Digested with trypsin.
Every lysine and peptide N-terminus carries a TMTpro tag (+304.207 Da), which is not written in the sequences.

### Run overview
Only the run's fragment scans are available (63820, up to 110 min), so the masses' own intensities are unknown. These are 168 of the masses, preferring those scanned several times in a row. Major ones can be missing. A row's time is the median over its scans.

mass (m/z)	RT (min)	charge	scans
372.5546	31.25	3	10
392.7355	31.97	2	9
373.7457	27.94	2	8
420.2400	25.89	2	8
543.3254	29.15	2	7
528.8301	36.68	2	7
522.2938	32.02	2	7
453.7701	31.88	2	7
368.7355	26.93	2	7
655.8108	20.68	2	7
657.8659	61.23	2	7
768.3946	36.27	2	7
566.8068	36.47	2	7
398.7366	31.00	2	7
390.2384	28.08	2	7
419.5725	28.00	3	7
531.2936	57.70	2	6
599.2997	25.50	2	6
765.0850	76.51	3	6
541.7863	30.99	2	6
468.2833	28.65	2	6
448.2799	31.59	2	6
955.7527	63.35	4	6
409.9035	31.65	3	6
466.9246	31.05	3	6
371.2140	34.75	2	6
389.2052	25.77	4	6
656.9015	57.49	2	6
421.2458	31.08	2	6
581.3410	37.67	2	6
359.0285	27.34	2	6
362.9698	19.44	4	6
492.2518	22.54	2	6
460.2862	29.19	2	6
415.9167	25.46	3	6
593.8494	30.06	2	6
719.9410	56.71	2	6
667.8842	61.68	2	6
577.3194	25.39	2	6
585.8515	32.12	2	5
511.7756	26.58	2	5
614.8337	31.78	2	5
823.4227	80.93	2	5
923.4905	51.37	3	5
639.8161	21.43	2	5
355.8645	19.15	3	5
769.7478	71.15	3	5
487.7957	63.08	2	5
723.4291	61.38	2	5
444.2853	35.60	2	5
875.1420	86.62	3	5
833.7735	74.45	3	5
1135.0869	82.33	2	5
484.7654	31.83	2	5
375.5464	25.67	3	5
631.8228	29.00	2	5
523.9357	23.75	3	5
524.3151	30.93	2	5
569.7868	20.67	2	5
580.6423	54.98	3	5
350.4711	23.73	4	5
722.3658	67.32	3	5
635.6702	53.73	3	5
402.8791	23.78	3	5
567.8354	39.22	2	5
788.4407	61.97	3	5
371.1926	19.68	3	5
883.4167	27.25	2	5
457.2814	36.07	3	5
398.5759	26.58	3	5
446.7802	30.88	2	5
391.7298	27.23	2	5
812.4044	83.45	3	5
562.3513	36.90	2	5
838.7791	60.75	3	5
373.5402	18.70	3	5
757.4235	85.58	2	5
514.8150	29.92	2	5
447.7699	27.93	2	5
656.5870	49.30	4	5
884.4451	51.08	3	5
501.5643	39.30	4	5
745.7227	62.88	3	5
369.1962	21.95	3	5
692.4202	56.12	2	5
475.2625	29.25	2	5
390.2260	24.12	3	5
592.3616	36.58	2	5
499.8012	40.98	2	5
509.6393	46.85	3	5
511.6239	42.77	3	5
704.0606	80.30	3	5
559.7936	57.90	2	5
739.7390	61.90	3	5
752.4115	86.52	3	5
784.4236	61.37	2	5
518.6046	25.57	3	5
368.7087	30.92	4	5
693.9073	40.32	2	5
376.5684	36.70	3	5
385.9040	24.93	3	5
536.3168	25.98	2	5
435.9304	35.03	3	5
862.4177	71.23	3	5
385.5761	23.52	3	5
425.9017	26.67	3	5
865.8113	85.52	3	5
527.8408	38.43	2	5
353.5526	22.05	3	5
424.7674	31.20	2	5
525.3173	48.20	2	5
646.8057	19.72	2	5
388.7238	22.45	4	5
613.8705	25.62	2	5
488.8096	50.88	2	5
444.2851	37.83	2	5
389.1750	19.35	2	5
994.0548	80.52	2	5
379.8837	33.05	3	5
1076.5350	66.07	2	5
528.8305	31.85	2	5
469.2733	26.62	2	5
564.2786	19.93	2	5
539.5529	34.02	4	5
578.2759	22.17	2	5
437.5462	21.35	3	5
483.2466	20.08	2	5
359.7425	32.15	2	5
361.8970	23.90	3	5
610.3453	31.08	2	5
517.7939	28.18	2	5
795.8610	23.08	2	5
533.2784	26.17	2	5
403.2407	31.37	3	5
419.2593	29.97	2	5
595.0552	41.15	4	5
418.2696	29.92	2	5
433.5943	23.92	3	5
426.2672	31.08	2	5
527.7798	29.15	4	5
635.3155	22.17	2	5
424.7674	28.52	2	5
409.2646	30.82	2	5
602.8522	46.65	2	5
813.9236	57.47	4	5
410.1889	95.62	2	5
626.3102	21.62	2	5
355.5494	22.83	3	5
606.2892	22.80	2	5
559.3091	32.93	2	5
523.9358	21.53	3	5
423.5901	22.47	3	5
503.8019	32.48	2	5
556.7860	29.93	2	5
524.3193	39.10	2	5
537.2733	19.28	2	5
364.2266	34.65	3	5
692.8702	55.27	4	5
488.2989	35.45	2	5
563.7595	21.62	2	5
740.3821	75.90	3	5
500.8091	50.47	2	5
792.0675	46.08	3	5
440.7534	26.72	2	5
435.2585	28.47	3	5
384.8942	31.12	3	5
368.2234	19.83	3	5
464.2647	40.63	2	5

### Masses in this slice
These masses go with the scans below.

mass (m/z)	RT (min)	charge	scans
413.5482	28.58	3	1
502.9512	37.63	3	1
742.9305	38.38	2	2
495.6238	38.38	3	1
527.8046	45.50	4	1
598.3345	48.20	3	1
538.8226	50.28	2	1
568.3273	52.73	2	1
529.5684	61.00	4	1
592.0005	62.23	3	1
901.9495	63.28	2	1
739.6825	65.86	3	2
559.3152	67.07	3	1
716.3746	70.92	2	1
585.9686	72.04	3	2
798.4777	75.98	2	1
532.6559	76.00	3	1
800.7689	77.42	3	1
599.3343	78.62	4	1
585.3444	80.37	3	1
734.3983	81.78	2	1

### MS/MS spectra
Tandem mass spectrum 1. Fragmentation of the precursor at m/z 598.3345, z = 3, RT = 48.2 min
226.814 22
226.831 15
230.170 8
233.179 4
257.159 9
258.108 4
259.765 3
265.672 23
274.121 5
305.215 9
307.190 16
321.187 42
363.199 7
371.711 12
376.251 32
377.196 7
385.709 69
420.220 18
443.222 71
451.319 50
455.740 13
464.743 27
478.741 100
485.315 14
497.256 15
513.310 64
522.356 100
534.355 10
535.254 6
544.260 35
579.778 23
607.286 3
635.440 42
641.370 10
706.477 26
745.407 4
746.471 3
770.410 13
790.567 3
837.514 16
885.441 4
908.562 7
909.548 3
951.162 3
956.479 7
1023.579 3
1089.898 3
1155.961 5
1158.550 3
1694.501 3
What each peak is: y1 at 451.319, y2 at 522.356, y3 at 635.440, y4 at 706.477, y5 at 837.514, y6 at 908.562, y7 at 1023.579, b1 at 376.251, b2 at 513.310, b2++ at 257.159, b3 at 641.370, b3++ at 321.187, b4 at 770.410, b4++ at 385.709, b5 at 885.441, b5++ at 443.222, b6 at 956.479, b6++ at 478.741, b7++ at 544.260, b8 at 1158.550, b8++ at 579.778, b4-NH3++ at 377.196, b7-H2O++ at 535.254, a2 at 485.315, QE internal at 258.108, AMA internal at 274.121, cleaved tag at 305.215
Call: AHQEN[+0.9840]AMAIAK (99%)

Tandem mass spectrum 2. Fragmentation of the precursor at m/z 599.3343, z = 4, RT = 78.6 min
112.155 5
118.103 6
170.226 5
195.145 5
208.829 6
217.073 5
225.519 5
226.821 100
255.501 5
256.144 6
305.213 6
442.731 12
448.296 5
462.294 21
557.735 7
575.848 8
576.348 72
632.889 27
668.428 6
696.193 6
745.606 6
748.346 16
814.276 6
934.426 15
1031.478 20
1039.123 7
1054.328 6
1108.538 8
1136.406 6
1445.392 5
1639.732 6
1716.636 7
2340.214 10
What each peak is: y6 at 748.346, y7 at 934.426, y8 at 1031.478, b3++ at 462.294, b5++ at 576.348, b6++ at 632.889, cleaved tag at 305.213
Call: GEKIDIVPWDEDITR (90%)

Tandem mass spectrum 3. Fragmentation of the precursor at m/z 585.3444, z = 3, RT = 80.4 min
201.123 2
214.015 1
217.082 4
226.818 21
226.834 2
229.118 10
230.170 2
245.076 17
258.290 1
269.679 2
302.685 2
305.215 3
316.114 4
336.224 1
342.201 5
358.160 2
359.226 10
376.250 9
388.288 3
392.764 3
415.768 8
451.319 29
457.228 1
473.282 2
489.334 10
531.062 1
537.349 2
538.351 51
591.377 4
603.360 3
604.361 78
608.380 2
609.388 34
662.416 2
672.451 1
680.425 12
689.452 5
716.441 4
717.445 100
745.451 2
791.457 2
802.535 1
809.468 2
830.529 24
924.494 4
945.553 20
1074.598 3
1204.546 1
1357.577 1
What each peak is: y1 at 451.319, y2 at 538.351, y2++ at 269.679, y3 at 609.388, y4 at 680.425, y5 at 809.468, y6 at 924.494, b1 at 376.250, b2 at 489.334, b3 at 604.361, b4 at 717.445, b5 at 830.529, b6 at 945.553, b7 at 1074.598, y3-H2O at 591.377, y4-H2O at 662.416, y5-H2O at 791.457, a4 at 689.452, a5 at 802.535, ID-CO internal at 201.123, DE-CO internal at 217.082, ID internal at 229.118, DE internal at 245.076, DEA internal at 316.114, IDL internal at 342.201, IDE internal at 358.160, DLID internal at 457.228, cleaved tag at 305.215
Call: AIDLIDEAASK (99%)

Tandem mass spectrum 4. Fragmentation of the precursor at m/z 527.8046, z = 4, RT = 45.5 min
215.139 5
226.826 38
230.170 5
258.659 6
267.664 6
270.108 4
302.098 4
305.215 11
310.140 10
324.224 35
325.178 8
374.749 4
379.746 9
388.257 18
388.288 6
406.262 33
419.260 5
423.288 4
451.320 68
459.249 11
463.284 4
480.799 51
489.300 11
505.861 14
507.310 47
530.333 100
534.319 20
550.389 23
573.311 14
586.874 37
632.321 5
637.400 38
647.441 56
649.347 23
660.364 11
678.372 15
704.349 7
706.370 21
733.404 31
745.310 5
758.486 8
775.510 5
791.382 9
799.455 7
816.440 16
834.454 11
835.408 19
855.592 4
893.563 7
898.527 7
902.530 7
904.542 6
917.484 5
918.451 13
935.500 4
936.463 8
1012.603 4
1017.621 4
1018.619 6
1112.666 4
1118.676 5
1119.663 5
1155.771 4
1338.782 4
What each peak is: y3+++ at 226.826, y4 at 775.510, y4++ at 388.257, y6++ at 480.799, y7++ at 530.333, y8++ at 586.874, y9++ at 637.400, b1 at 406.262, b2 at 534.319, b3 at 649.347, b4 at 706.370, b5 at 835.408, b6 at 936.463, y4-NH3 at 758.486, y4-NH3++ at 379.746, b3-NH3 at 632.321, b6-H2O at 918.451, a4 at 678.372, TL internal at 215.139, DGE internal at 302.098, cleaved tag at 305.215
Call: TQDGETLVGQPAKR (99%)

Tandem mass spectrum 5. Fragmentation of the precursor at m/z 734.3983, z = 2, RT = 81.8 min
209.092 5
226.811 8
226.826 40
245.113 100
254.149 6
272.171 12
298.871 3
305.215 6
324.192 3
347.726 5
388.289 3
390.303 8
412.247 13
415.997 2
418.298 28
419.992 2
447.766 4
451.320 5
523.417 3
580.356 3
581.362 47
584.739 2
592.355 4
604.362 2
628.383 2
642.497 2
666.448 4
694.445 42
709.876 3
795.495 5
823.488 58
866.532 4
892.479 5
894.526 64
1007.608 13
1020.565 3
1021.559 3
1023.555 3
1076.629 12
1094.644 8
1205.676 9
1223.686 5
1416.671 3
What each peak is: y2 at 245.113, b1 at 418.298, b2 at 581.362, b3 at 694.445, b4 at 823.488, b5 at 894.526, b6 at 1007.608, b7 at 1094.644, b8 at 1223.686, b7-H2O at 1076.629, b8-H2O at 1205.676, a1 at 390.303, a3 at 666.448, a4 at 795.495, a5 at 866.532, cleaved tag at 305.215
Call: LYIEAISEPE (99%)

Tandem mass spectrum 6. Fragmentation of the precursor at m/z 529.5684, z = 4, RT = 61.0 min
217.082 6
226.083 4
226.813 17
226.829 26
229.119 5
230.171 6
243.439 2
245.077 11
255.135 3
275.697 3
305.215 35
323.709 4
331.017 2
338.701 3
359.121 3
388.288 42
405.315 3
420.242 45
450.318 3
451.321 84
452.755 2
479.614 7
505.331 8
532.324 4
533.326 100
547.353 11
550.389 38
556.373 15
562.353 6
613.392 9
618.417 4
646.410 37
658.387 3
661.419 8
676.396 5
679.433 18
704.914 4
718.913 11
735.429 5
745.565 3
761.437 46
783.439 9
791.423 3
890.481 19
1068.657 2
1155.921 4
What each peak is: y1 at 451.321, y2 at 550.389, y2++ at 275.697, y3 at 679.433, y4++ at 556.373, y5++ at 613.392, y7++ at 735.429, b1 at 420.242, b2 at 533.326, b3 at 646.410, b4 at 761.437, b5 at 890.481, b7++ at 718.913, b8++ at 783.439, y3-H2O at 661.419, a2 at 505.331, a3 at 618.417, DE-CO internal at 217.082, LD internal at 229.119, DE internal at 245.077, DEN internal at 359.121, NK internal at 547.353, KE internal at 562.353, ENK-H2O internal at 658.387, ENK internal at 676.396, DENK internal at 791.423, cleaved tag at 305.215
Call: DLLDENKEVK (99%)

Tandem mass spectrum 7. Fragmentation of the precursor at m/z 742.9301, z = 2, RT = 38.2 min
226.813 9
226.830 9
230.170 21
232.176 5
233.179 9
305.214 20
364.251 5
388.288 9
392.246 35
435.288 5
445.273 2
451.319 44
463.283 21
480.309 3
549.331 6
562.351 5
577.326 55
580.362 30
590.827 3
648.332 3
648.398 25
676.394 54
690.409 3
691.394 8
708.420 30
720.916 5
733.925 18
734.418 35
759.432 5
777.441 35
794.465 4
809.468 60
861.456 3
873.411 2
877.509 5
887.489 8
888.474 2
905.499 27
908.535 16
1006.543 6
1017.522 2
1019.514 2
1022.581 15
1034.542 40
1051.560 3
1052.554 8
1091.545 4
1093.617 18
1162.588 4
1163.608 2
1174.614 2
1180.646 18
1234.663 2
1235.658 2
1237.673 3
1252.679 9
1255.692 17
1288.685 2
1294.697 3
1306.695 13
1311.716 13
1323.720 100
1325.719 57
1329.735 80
What each peak is: y1 at 451.319, y2 at 580.362, y3 at 708.420, y4 at 809.468, y5 at 908.535, y6 at 1022.581, y7 at 1093.617, b1 at 392.246, b2 at 463.283, b3 at 577.326, b4 at 676.394, b5 at 777.441, b6 at 905.499, b7 at 1034.542, y2-H2O at 562.351, y3-H2O at 690.409, y3-NH3 at 691.394, b2-H2O at 445.273, b5-H2O at 759.432, b6-H2O at 887.489, b6-NH3 at 888.474, b7-NH3 at 1017.522, a1 at 364.251, a2 at 435.288, a3 at 549.331, a4 at 648.398, a6 at 877.509, a7 at 1006.543, precursor-H2O++ at 733.925, precursor-NH3++ at 734.418, cleaved tag at 305.214
Call: SANVTQEK (99%)

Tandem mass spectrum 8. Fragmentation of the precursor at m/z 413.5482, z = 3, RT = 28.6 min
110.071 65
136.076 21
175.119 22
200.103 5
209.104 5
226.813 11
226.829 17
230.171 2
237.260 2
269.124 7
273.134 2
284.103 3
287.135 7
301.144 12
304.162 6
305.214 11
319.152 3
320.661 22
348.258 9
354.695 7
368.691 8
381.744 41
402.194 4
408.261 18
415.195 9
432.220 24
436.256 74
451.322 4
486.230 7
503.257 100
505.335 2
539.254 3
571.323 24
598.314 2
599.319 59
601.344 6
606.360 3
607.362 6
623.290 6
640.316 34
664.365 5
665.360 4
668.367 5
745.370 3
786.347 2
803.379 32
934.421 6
What each peak is: y1 at 175.119, y2 at 304.162, y3 at 432.220, y4 at 503.257, y5 at 640.316, y5++ at 320.661, y6 at 803.379, y6++ at 402.194, b1 at 436.256, b2 at 599.319, b3++ at 368.691, y2-NH3 at 287.135, y3-NH3 at 415.195, y4-NH3 at 486.230, y5-NH3 at 623.290, y6-NH3 at 786.347, a1 at 408.261, a2 at 571.323, AQ internal at 200.103, HA internal at 209.104, imm H at 110.071, imm Y at 136.076, cleaved tag at 305.214
Call: MYHAQER (99%)

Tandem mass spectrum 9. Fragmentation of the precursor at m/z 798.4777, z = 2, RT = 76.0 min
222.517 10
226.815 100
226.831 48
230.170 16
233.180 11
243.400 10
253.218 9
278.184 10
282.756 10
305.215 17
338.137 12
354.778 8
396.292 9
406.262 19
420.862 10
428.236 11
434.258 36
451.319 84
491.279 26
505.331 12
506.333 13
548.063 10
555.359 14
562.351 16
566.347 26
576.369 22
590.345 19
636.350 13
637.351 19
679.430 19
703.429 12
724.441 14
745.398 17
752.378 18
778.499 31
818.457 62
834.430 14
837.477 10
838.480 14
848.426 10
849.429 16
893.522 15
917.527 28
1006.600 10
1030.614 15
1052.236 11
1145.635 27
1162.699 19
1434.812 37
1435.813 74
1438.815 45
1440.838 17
What each peak is: y1 at 451.319, y2 at 566.347, y3 at 679.430, y4 at 778.499, y5 at 893.522, y6 at 1006.600, y8 at 1162.699, b1 at 434.258, b2 at 491.279, b3 at 590.345, b4 at 703.429, b5 at 818.457, b6 at 917.527, b7 at 1030.614, b8 at 1145.635, a1 at 406.262, a3 at 562.351, cleaved tag at 305.215
Call: EGVLDVIDK (99%)

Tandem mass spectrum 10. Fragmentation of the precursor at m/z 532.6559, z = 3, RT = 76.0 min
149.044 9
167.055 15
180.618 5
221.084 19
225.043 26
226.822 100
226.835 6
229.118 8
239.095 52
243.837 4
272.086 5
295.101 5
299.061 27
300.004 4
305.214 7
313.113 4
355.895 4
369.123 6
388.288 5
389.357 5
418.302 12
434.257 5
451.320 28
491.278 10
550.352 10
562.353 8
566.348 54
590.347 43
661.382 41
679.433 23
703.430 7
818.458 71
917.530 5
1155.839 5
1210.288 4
Same neutral mass as scan 9, at another charge and at about the same time. Shared peaks include scan 9's b2, b3, b4, b5, b6, y1, y2 and y3.
What each peak is: y1 at 451.320, y2 at 566.348, y3 at 679.433, b1 at 434.257, b2 at 491.278, b3 at 590.347, b4 at 703.430, b5 at 818.458, b6 at 917.530, a3 at 562.353, cleaved tag at 305.214
Call: EGVLDVIDK (99%)

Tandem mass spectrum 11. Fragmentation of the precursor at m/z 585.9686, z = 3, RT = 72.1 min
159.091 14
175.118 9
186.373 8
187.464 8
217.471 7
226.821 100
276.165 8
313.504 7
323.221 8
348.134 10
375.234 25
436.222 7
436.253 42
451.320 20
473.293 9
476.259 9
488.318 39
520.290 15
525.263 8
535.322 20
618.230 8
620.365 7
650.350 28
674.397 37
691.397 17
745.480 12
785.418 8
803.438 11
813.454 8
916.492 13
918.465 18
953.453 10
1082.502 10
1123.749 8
What each peak is: y1 at 175.118, y2 at 276.165, y3 at 375.234, y4 at 488.318, y5 at 674.397, y6 at 803.438, y7 at 918.465, b1 at 436.253, b2 at 535.322, b3 at 650.350, b6 at 953.453, b7 at 1082.502, imm W at 159.091
Call: MVDTSDEWIVTR (99%)

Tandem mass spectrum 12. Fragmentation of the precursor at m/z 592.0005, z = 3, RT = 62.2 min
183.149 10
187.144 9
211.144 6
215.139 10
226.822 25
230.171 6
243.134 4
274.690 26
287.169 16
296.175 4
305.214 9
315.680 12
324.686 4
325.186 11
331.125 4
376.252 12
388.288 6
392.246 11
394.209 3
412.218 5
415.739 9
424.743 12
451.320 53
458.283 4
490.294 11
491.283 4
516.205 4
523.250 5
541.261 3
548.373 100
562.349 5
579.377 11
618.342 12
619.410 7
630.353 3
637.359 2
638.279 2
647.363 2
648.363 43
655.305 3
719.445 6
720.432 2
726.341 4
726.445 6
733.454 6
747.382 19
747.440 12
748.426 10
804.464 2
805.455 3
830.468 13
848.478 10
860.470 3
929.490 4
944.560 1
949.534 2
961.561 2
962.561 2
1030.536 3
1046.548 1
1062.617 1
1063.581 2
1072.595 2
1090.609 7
What each peak is: y1 at 451.320, y2 at 579.377, y3 at 726.445, b1 at 392.246, b3 at 618.342, b4 at 747.382, b5 at 860.470, y2-NH3 at 562.349, b6-H2O at 929.490, b7-H2O at 1030.536, cleaved tag at 305.214
Call: SPEELSTFQK (99%)

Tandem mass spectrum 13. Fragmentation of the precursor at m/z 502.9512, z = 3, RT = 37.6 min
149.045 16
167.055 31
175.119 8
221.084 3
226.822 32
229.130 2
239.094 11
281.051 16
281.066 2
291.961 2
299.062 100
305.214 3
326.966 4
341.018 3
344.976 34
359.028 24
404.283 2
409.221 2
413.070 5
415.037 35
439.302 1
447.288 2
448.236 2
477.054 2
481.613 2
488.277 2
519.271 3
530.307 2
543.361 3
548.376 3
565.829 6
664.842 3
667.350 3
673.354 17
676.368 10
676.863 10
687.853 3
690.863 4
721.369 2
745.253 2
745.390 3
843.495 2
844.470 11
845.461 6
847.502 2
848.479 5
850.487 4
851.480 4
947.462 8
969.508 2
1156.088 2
What each peak is: y1 at 175.119, y4 at 448.236, y5 at 519.271, y7 at 721.369, y9 at 947.462, b1 at 404.283, b7++ at 530.307, b8++ at 565.829, y2-NH3 at 229.130, b2-NH3 at 543.361, cleaved tag at 305.214
Call: VRPETTAAMAR (90%)

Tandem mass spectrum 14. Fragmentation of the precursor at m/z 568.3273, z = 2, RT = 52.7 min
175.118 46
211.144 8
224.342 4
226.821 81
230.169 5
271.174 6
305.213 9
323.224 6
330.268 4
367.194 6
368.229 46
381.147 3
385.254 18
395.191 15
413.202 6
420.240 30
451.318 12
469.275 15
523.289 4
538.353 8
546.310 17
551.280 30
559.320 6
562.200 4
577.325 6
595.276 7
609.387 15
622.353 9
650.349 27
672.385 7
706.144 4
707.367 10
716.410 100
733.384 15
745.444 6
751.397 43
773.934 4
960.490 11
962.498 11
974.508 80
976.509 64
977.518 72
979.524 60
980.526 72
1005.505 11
What each peak is: y1 at 175.118, y3 at 385.254, y6 at 716.410, b1 at 420.240, b2 at 551.280, b3 at 650.349, b4 at 751.397, y2-NH3 at 271.174, y3-NH3 at 368.229, y4-NH3 at 469.275, b4-H2O at 733.384, a2 at 523.289, a3 at 622.353, precursor-H2O++ at 559.320, cleaved tag at 305.213
Call: DMVTPIR (75%); alternatively DMVTPLR (15%)

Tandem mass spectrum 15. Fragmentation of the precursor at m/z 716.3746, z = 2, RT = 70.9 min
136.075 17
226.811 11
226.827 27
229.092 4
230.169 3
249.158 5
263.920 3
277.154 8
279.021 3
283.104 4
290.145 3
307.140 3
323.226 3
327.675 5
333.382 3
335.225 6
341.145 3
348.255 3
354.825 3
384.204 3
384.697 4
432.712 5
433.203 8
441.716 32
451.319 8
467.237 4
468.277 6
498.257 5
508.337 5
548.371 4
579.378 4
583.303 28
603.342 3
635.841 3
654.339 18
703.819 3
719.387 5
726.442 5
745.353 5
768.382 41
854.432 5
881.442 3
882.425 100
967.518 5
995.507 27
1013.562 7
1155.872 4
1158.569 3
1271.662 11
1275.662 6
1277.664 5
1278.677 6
What each peak is: b1 at 468.277, b2 at 583.303, b3 at 654.339, b4 at 768.382, b5 at 882.425, b6 at 995.507, b7 at 1158.569, b8 at 1271.662, a5 at 854.432, a6 at 967.518, NN internal at 229.092, IY-CO internal at 249.158, IY internal at 277.154, imm Y at 136.075
Call: YDANNIYLAA (99%)

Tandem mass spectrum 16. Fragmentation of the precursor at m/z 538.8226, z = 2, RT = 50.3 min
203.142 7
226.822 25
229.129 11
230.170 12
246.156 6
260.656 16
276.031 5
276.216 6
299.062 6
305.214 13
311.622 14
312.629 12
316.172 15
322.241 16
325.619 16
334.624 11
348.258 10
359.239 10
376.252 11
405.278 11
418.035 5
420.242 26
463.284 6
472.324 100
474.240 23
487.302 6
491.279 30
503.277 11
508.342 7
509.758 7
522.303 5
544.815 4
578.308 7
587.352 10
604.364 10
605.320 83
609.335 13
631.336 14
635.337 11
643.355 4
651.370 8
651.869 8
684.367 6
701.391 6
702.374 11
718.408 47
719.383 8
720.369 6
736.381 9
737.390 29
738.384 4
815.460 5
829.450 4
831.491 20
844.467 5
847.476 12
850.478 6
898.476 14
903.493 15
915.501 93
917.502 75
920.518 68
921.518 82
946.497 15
What each peak is: y2 at 246.156, y3 at 359.239, y4 at 472.324, y5 at 587.352, y6 at 701.391, b1 at 376.252, b3 at 605.320, b4 at 718.408, b5 at 831.491, y2-NH3 at 229.129, y6-NH3 at 684.367, a1 at 348.258, cleaved tag at 305.214
Call: ANDLLAR (45%); alternatively ANDIIAR (45%)

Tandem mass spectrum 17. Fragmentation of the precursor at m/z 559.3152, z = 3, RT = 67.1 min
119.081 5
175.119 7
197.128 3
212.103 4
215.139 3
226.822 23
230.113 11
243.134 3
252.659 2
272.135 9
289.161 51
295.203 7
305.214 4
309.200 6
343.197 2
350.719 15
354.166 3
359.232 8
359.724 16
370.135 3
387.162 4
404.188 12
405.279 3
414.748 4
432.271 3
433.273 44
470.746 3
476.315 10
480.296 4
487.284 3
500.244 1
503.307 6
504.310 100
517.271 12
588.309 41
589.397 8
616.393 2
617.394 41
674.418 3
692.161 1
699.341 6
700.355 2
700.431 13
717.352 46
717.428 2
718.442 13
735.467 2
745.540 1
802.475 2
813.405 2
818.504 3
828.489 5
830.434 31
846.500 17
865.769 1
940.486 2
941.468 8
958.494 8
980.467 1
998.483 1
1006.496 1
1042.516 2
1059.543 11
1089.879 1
What each peak is: y1 at 175.119, y2 at 289.161, y3 at 404.188, y4 at 517.271, y5 at 588.309, y6 at 717.352, y7 at 830.434, y8 at 958.494, y9 at 1059.543, b1 at 433.273, b2 at 504.310, b3 at 617.394, b4 at 718.442, b5 at 846.500, y2-NH3 at 272.135, y3-NH3 at 387.162, y4-NH3 at 500.244, y6-H2O at 699.341, y7-NH3 at 813.405, y8-H2O at 940.486, y8-NH3 at 941.468, y8-H2O++ at 470.746, y9-NH3 at 1042.516, b2-NH3 at 487.284, b4-H2O at 700.431, b5-H2O at 828.489, a1 at 405.279, a2 at 476.315, a3 at 589.397, a5 at 818.504, IT-H2O internal at 197.128, TQ-H2O internal at 212.103, IT internal at 215.139, TQ internal at 230.113, LE internal at 243.134, ITQ internal at 343.197, cleaved tag at 305.214
Call: QAITQLEALDNR (99%)

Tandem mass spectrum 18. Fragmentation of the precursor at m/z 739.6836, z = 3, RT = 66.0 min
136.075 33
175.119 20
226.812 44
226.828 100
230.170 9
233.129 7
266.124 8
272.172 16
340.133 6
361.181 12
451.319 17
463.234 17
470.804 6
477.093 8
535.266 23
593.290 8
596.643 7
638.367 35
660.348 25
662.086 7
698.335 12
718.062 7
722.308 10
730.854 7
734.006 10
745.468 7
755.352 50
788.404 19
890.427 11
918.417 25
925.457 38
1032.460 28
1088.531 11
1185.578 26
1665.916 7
What each peak is: y1 at 175.119, y3 at 361.181, y5 at 660.348, y6 at 788.404, y7 at 925.457, y7++ at 463.234, y8 at 1088.531, y9 at 1185.578, y9++ at 593.290, b2 at 535.266, b3 at 698.335, b4 at 755.352, b5 at 918.417, b6 at 1032.460, a5 at 890.427, precursor-NH3+++ at 734.006, HQ internal at 266.124, imm Y at 136.075
Call: DDYGYNPYHQWLADR (99%)

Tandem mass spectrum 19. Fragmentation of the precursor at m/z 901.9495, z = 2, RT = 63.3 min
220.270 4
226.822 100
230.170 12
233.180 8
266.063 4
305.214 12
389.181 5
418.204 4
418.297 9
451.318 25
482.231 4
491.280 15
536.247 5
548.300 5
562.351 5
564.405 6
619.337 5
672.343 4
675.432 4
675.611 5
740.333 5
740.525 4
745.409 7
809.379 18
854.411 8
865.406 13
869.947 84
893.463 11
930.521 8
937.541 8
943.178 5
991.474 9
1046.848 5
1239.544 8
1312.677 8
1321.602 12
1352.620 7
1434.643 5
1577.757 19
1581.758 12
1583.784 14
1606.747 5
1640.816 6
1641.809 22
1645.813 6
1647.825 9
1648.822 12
What each peak is: y3 at 418.204, y6 at 809.379, b1 at 418.297, b3 at 562.351, b4 at 675.432, y12-CH4SO at 1321.602, b7-CH4SO at 930.521, precursor-CH4SO++ at 869.947, cleaved tag at 305.214
Call: IGSLGM[+15.9949]DVYENER (90%)

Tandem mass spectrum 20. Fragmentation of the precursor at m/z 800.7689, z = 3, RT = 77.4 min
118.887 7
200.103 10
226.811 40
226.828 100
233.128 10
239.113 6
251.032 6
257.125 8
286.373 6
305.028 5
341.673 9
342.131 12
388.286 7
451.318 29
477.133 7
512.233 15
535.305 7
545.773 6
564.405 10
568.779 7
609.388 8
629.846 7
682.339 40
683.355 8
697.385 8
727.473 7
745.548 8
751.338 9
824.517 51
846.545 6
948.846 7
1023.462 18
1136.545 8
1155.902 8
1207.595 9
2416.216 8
What each peak is: y1 at 451.318, y2 at 564.405, y3 at 727.473, y4 at 824.517, b2 at 535.305, b3 at 682.339, b6 at 1023.462, b7 at 1136.545, b8 at 1207.595, PDE internal at 342.131
Call: TEM[+15.9949]PDELAQQIPYIK (99%)

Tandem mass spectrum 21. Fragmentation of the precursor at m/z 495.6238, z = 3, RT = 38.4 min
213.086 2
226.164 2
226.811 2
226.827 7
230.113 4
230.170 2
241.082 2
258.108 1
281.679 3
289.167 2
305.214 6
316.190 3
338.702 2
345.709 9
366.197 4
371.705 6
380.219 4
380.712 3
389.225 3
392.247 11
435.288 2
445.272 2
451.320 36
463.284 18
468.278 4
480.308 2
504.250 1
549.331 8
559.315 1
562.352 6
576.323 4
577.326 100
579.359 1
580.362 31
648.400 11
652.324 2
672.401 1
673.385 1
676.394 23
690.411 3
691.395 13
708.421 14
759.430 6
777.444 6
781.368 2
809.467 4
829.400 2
The same neutral mass as scan 7, at another charge and at about the same time. Recurring here: scan 7's b2, b3, b4, b5, y1, y2, y3 and y4.
What each peak is: y1 at 451.320, y1++ at 226.164, y2 at 580.362, y3 at 708.421, y4 at 809.467, b1 at 392.247, b2 at 463.284, b3 at 577.326, b4 at 676.394, b5 at 777.444, y2-H2O at 562.352, y2-H2O++ at 281.679, y3-H2O at 690.411, y3-NH3 at 691.395, y3-H2O++ at 345.709, b2-H2O at 445.272, b3-H2O at 559.315, b5-H2O at 759.430, a2 at 435.288, a3 at 549.331, a4 at 648.400, TQ internal at 230.113, QE internal at 258.108, cleaved tag at 305.214
Call: SANVTQEK (99%)

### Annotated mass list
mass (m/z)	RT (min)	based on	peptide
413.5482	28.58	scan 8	MYHAQER
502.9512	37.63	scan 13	VRPETTAAMAR
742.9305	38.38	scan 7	SANVTQEK
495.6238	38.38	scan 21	SANVTQEK
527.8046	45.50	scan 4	TQDGETLVGQPAKR
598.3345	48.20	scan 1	AHQEN[+0.9840]AMAIAK
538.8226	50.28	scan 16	ANDLLAR (I or L uncertain)
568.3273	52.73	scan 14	DMVTPIR (I or L uncertain)
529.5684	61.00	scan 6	DLLDENKEVK
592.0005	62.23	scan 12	SPEELSTFQK
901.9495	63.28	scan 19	IGSLGM[+15.9949]DVYENER
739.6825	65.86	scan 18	DDYGYNPYHQWLADR
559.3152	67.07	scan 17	QAITQLEALDNR
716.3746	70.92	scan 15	YDANNIYLAA
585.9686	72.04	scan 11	MVDTSDEWIVTR
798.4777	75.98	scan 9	EGVLDVIDK
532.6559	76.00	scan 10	EGVLDVIDK
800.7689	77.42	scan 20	TEM[+15.9949]PDELAQQIPYIK
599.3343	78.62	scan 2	GEKIDIVPWDEDITR
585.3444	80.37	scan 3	AIDLIDEAASK
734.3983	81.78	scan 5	LYIEAISEPE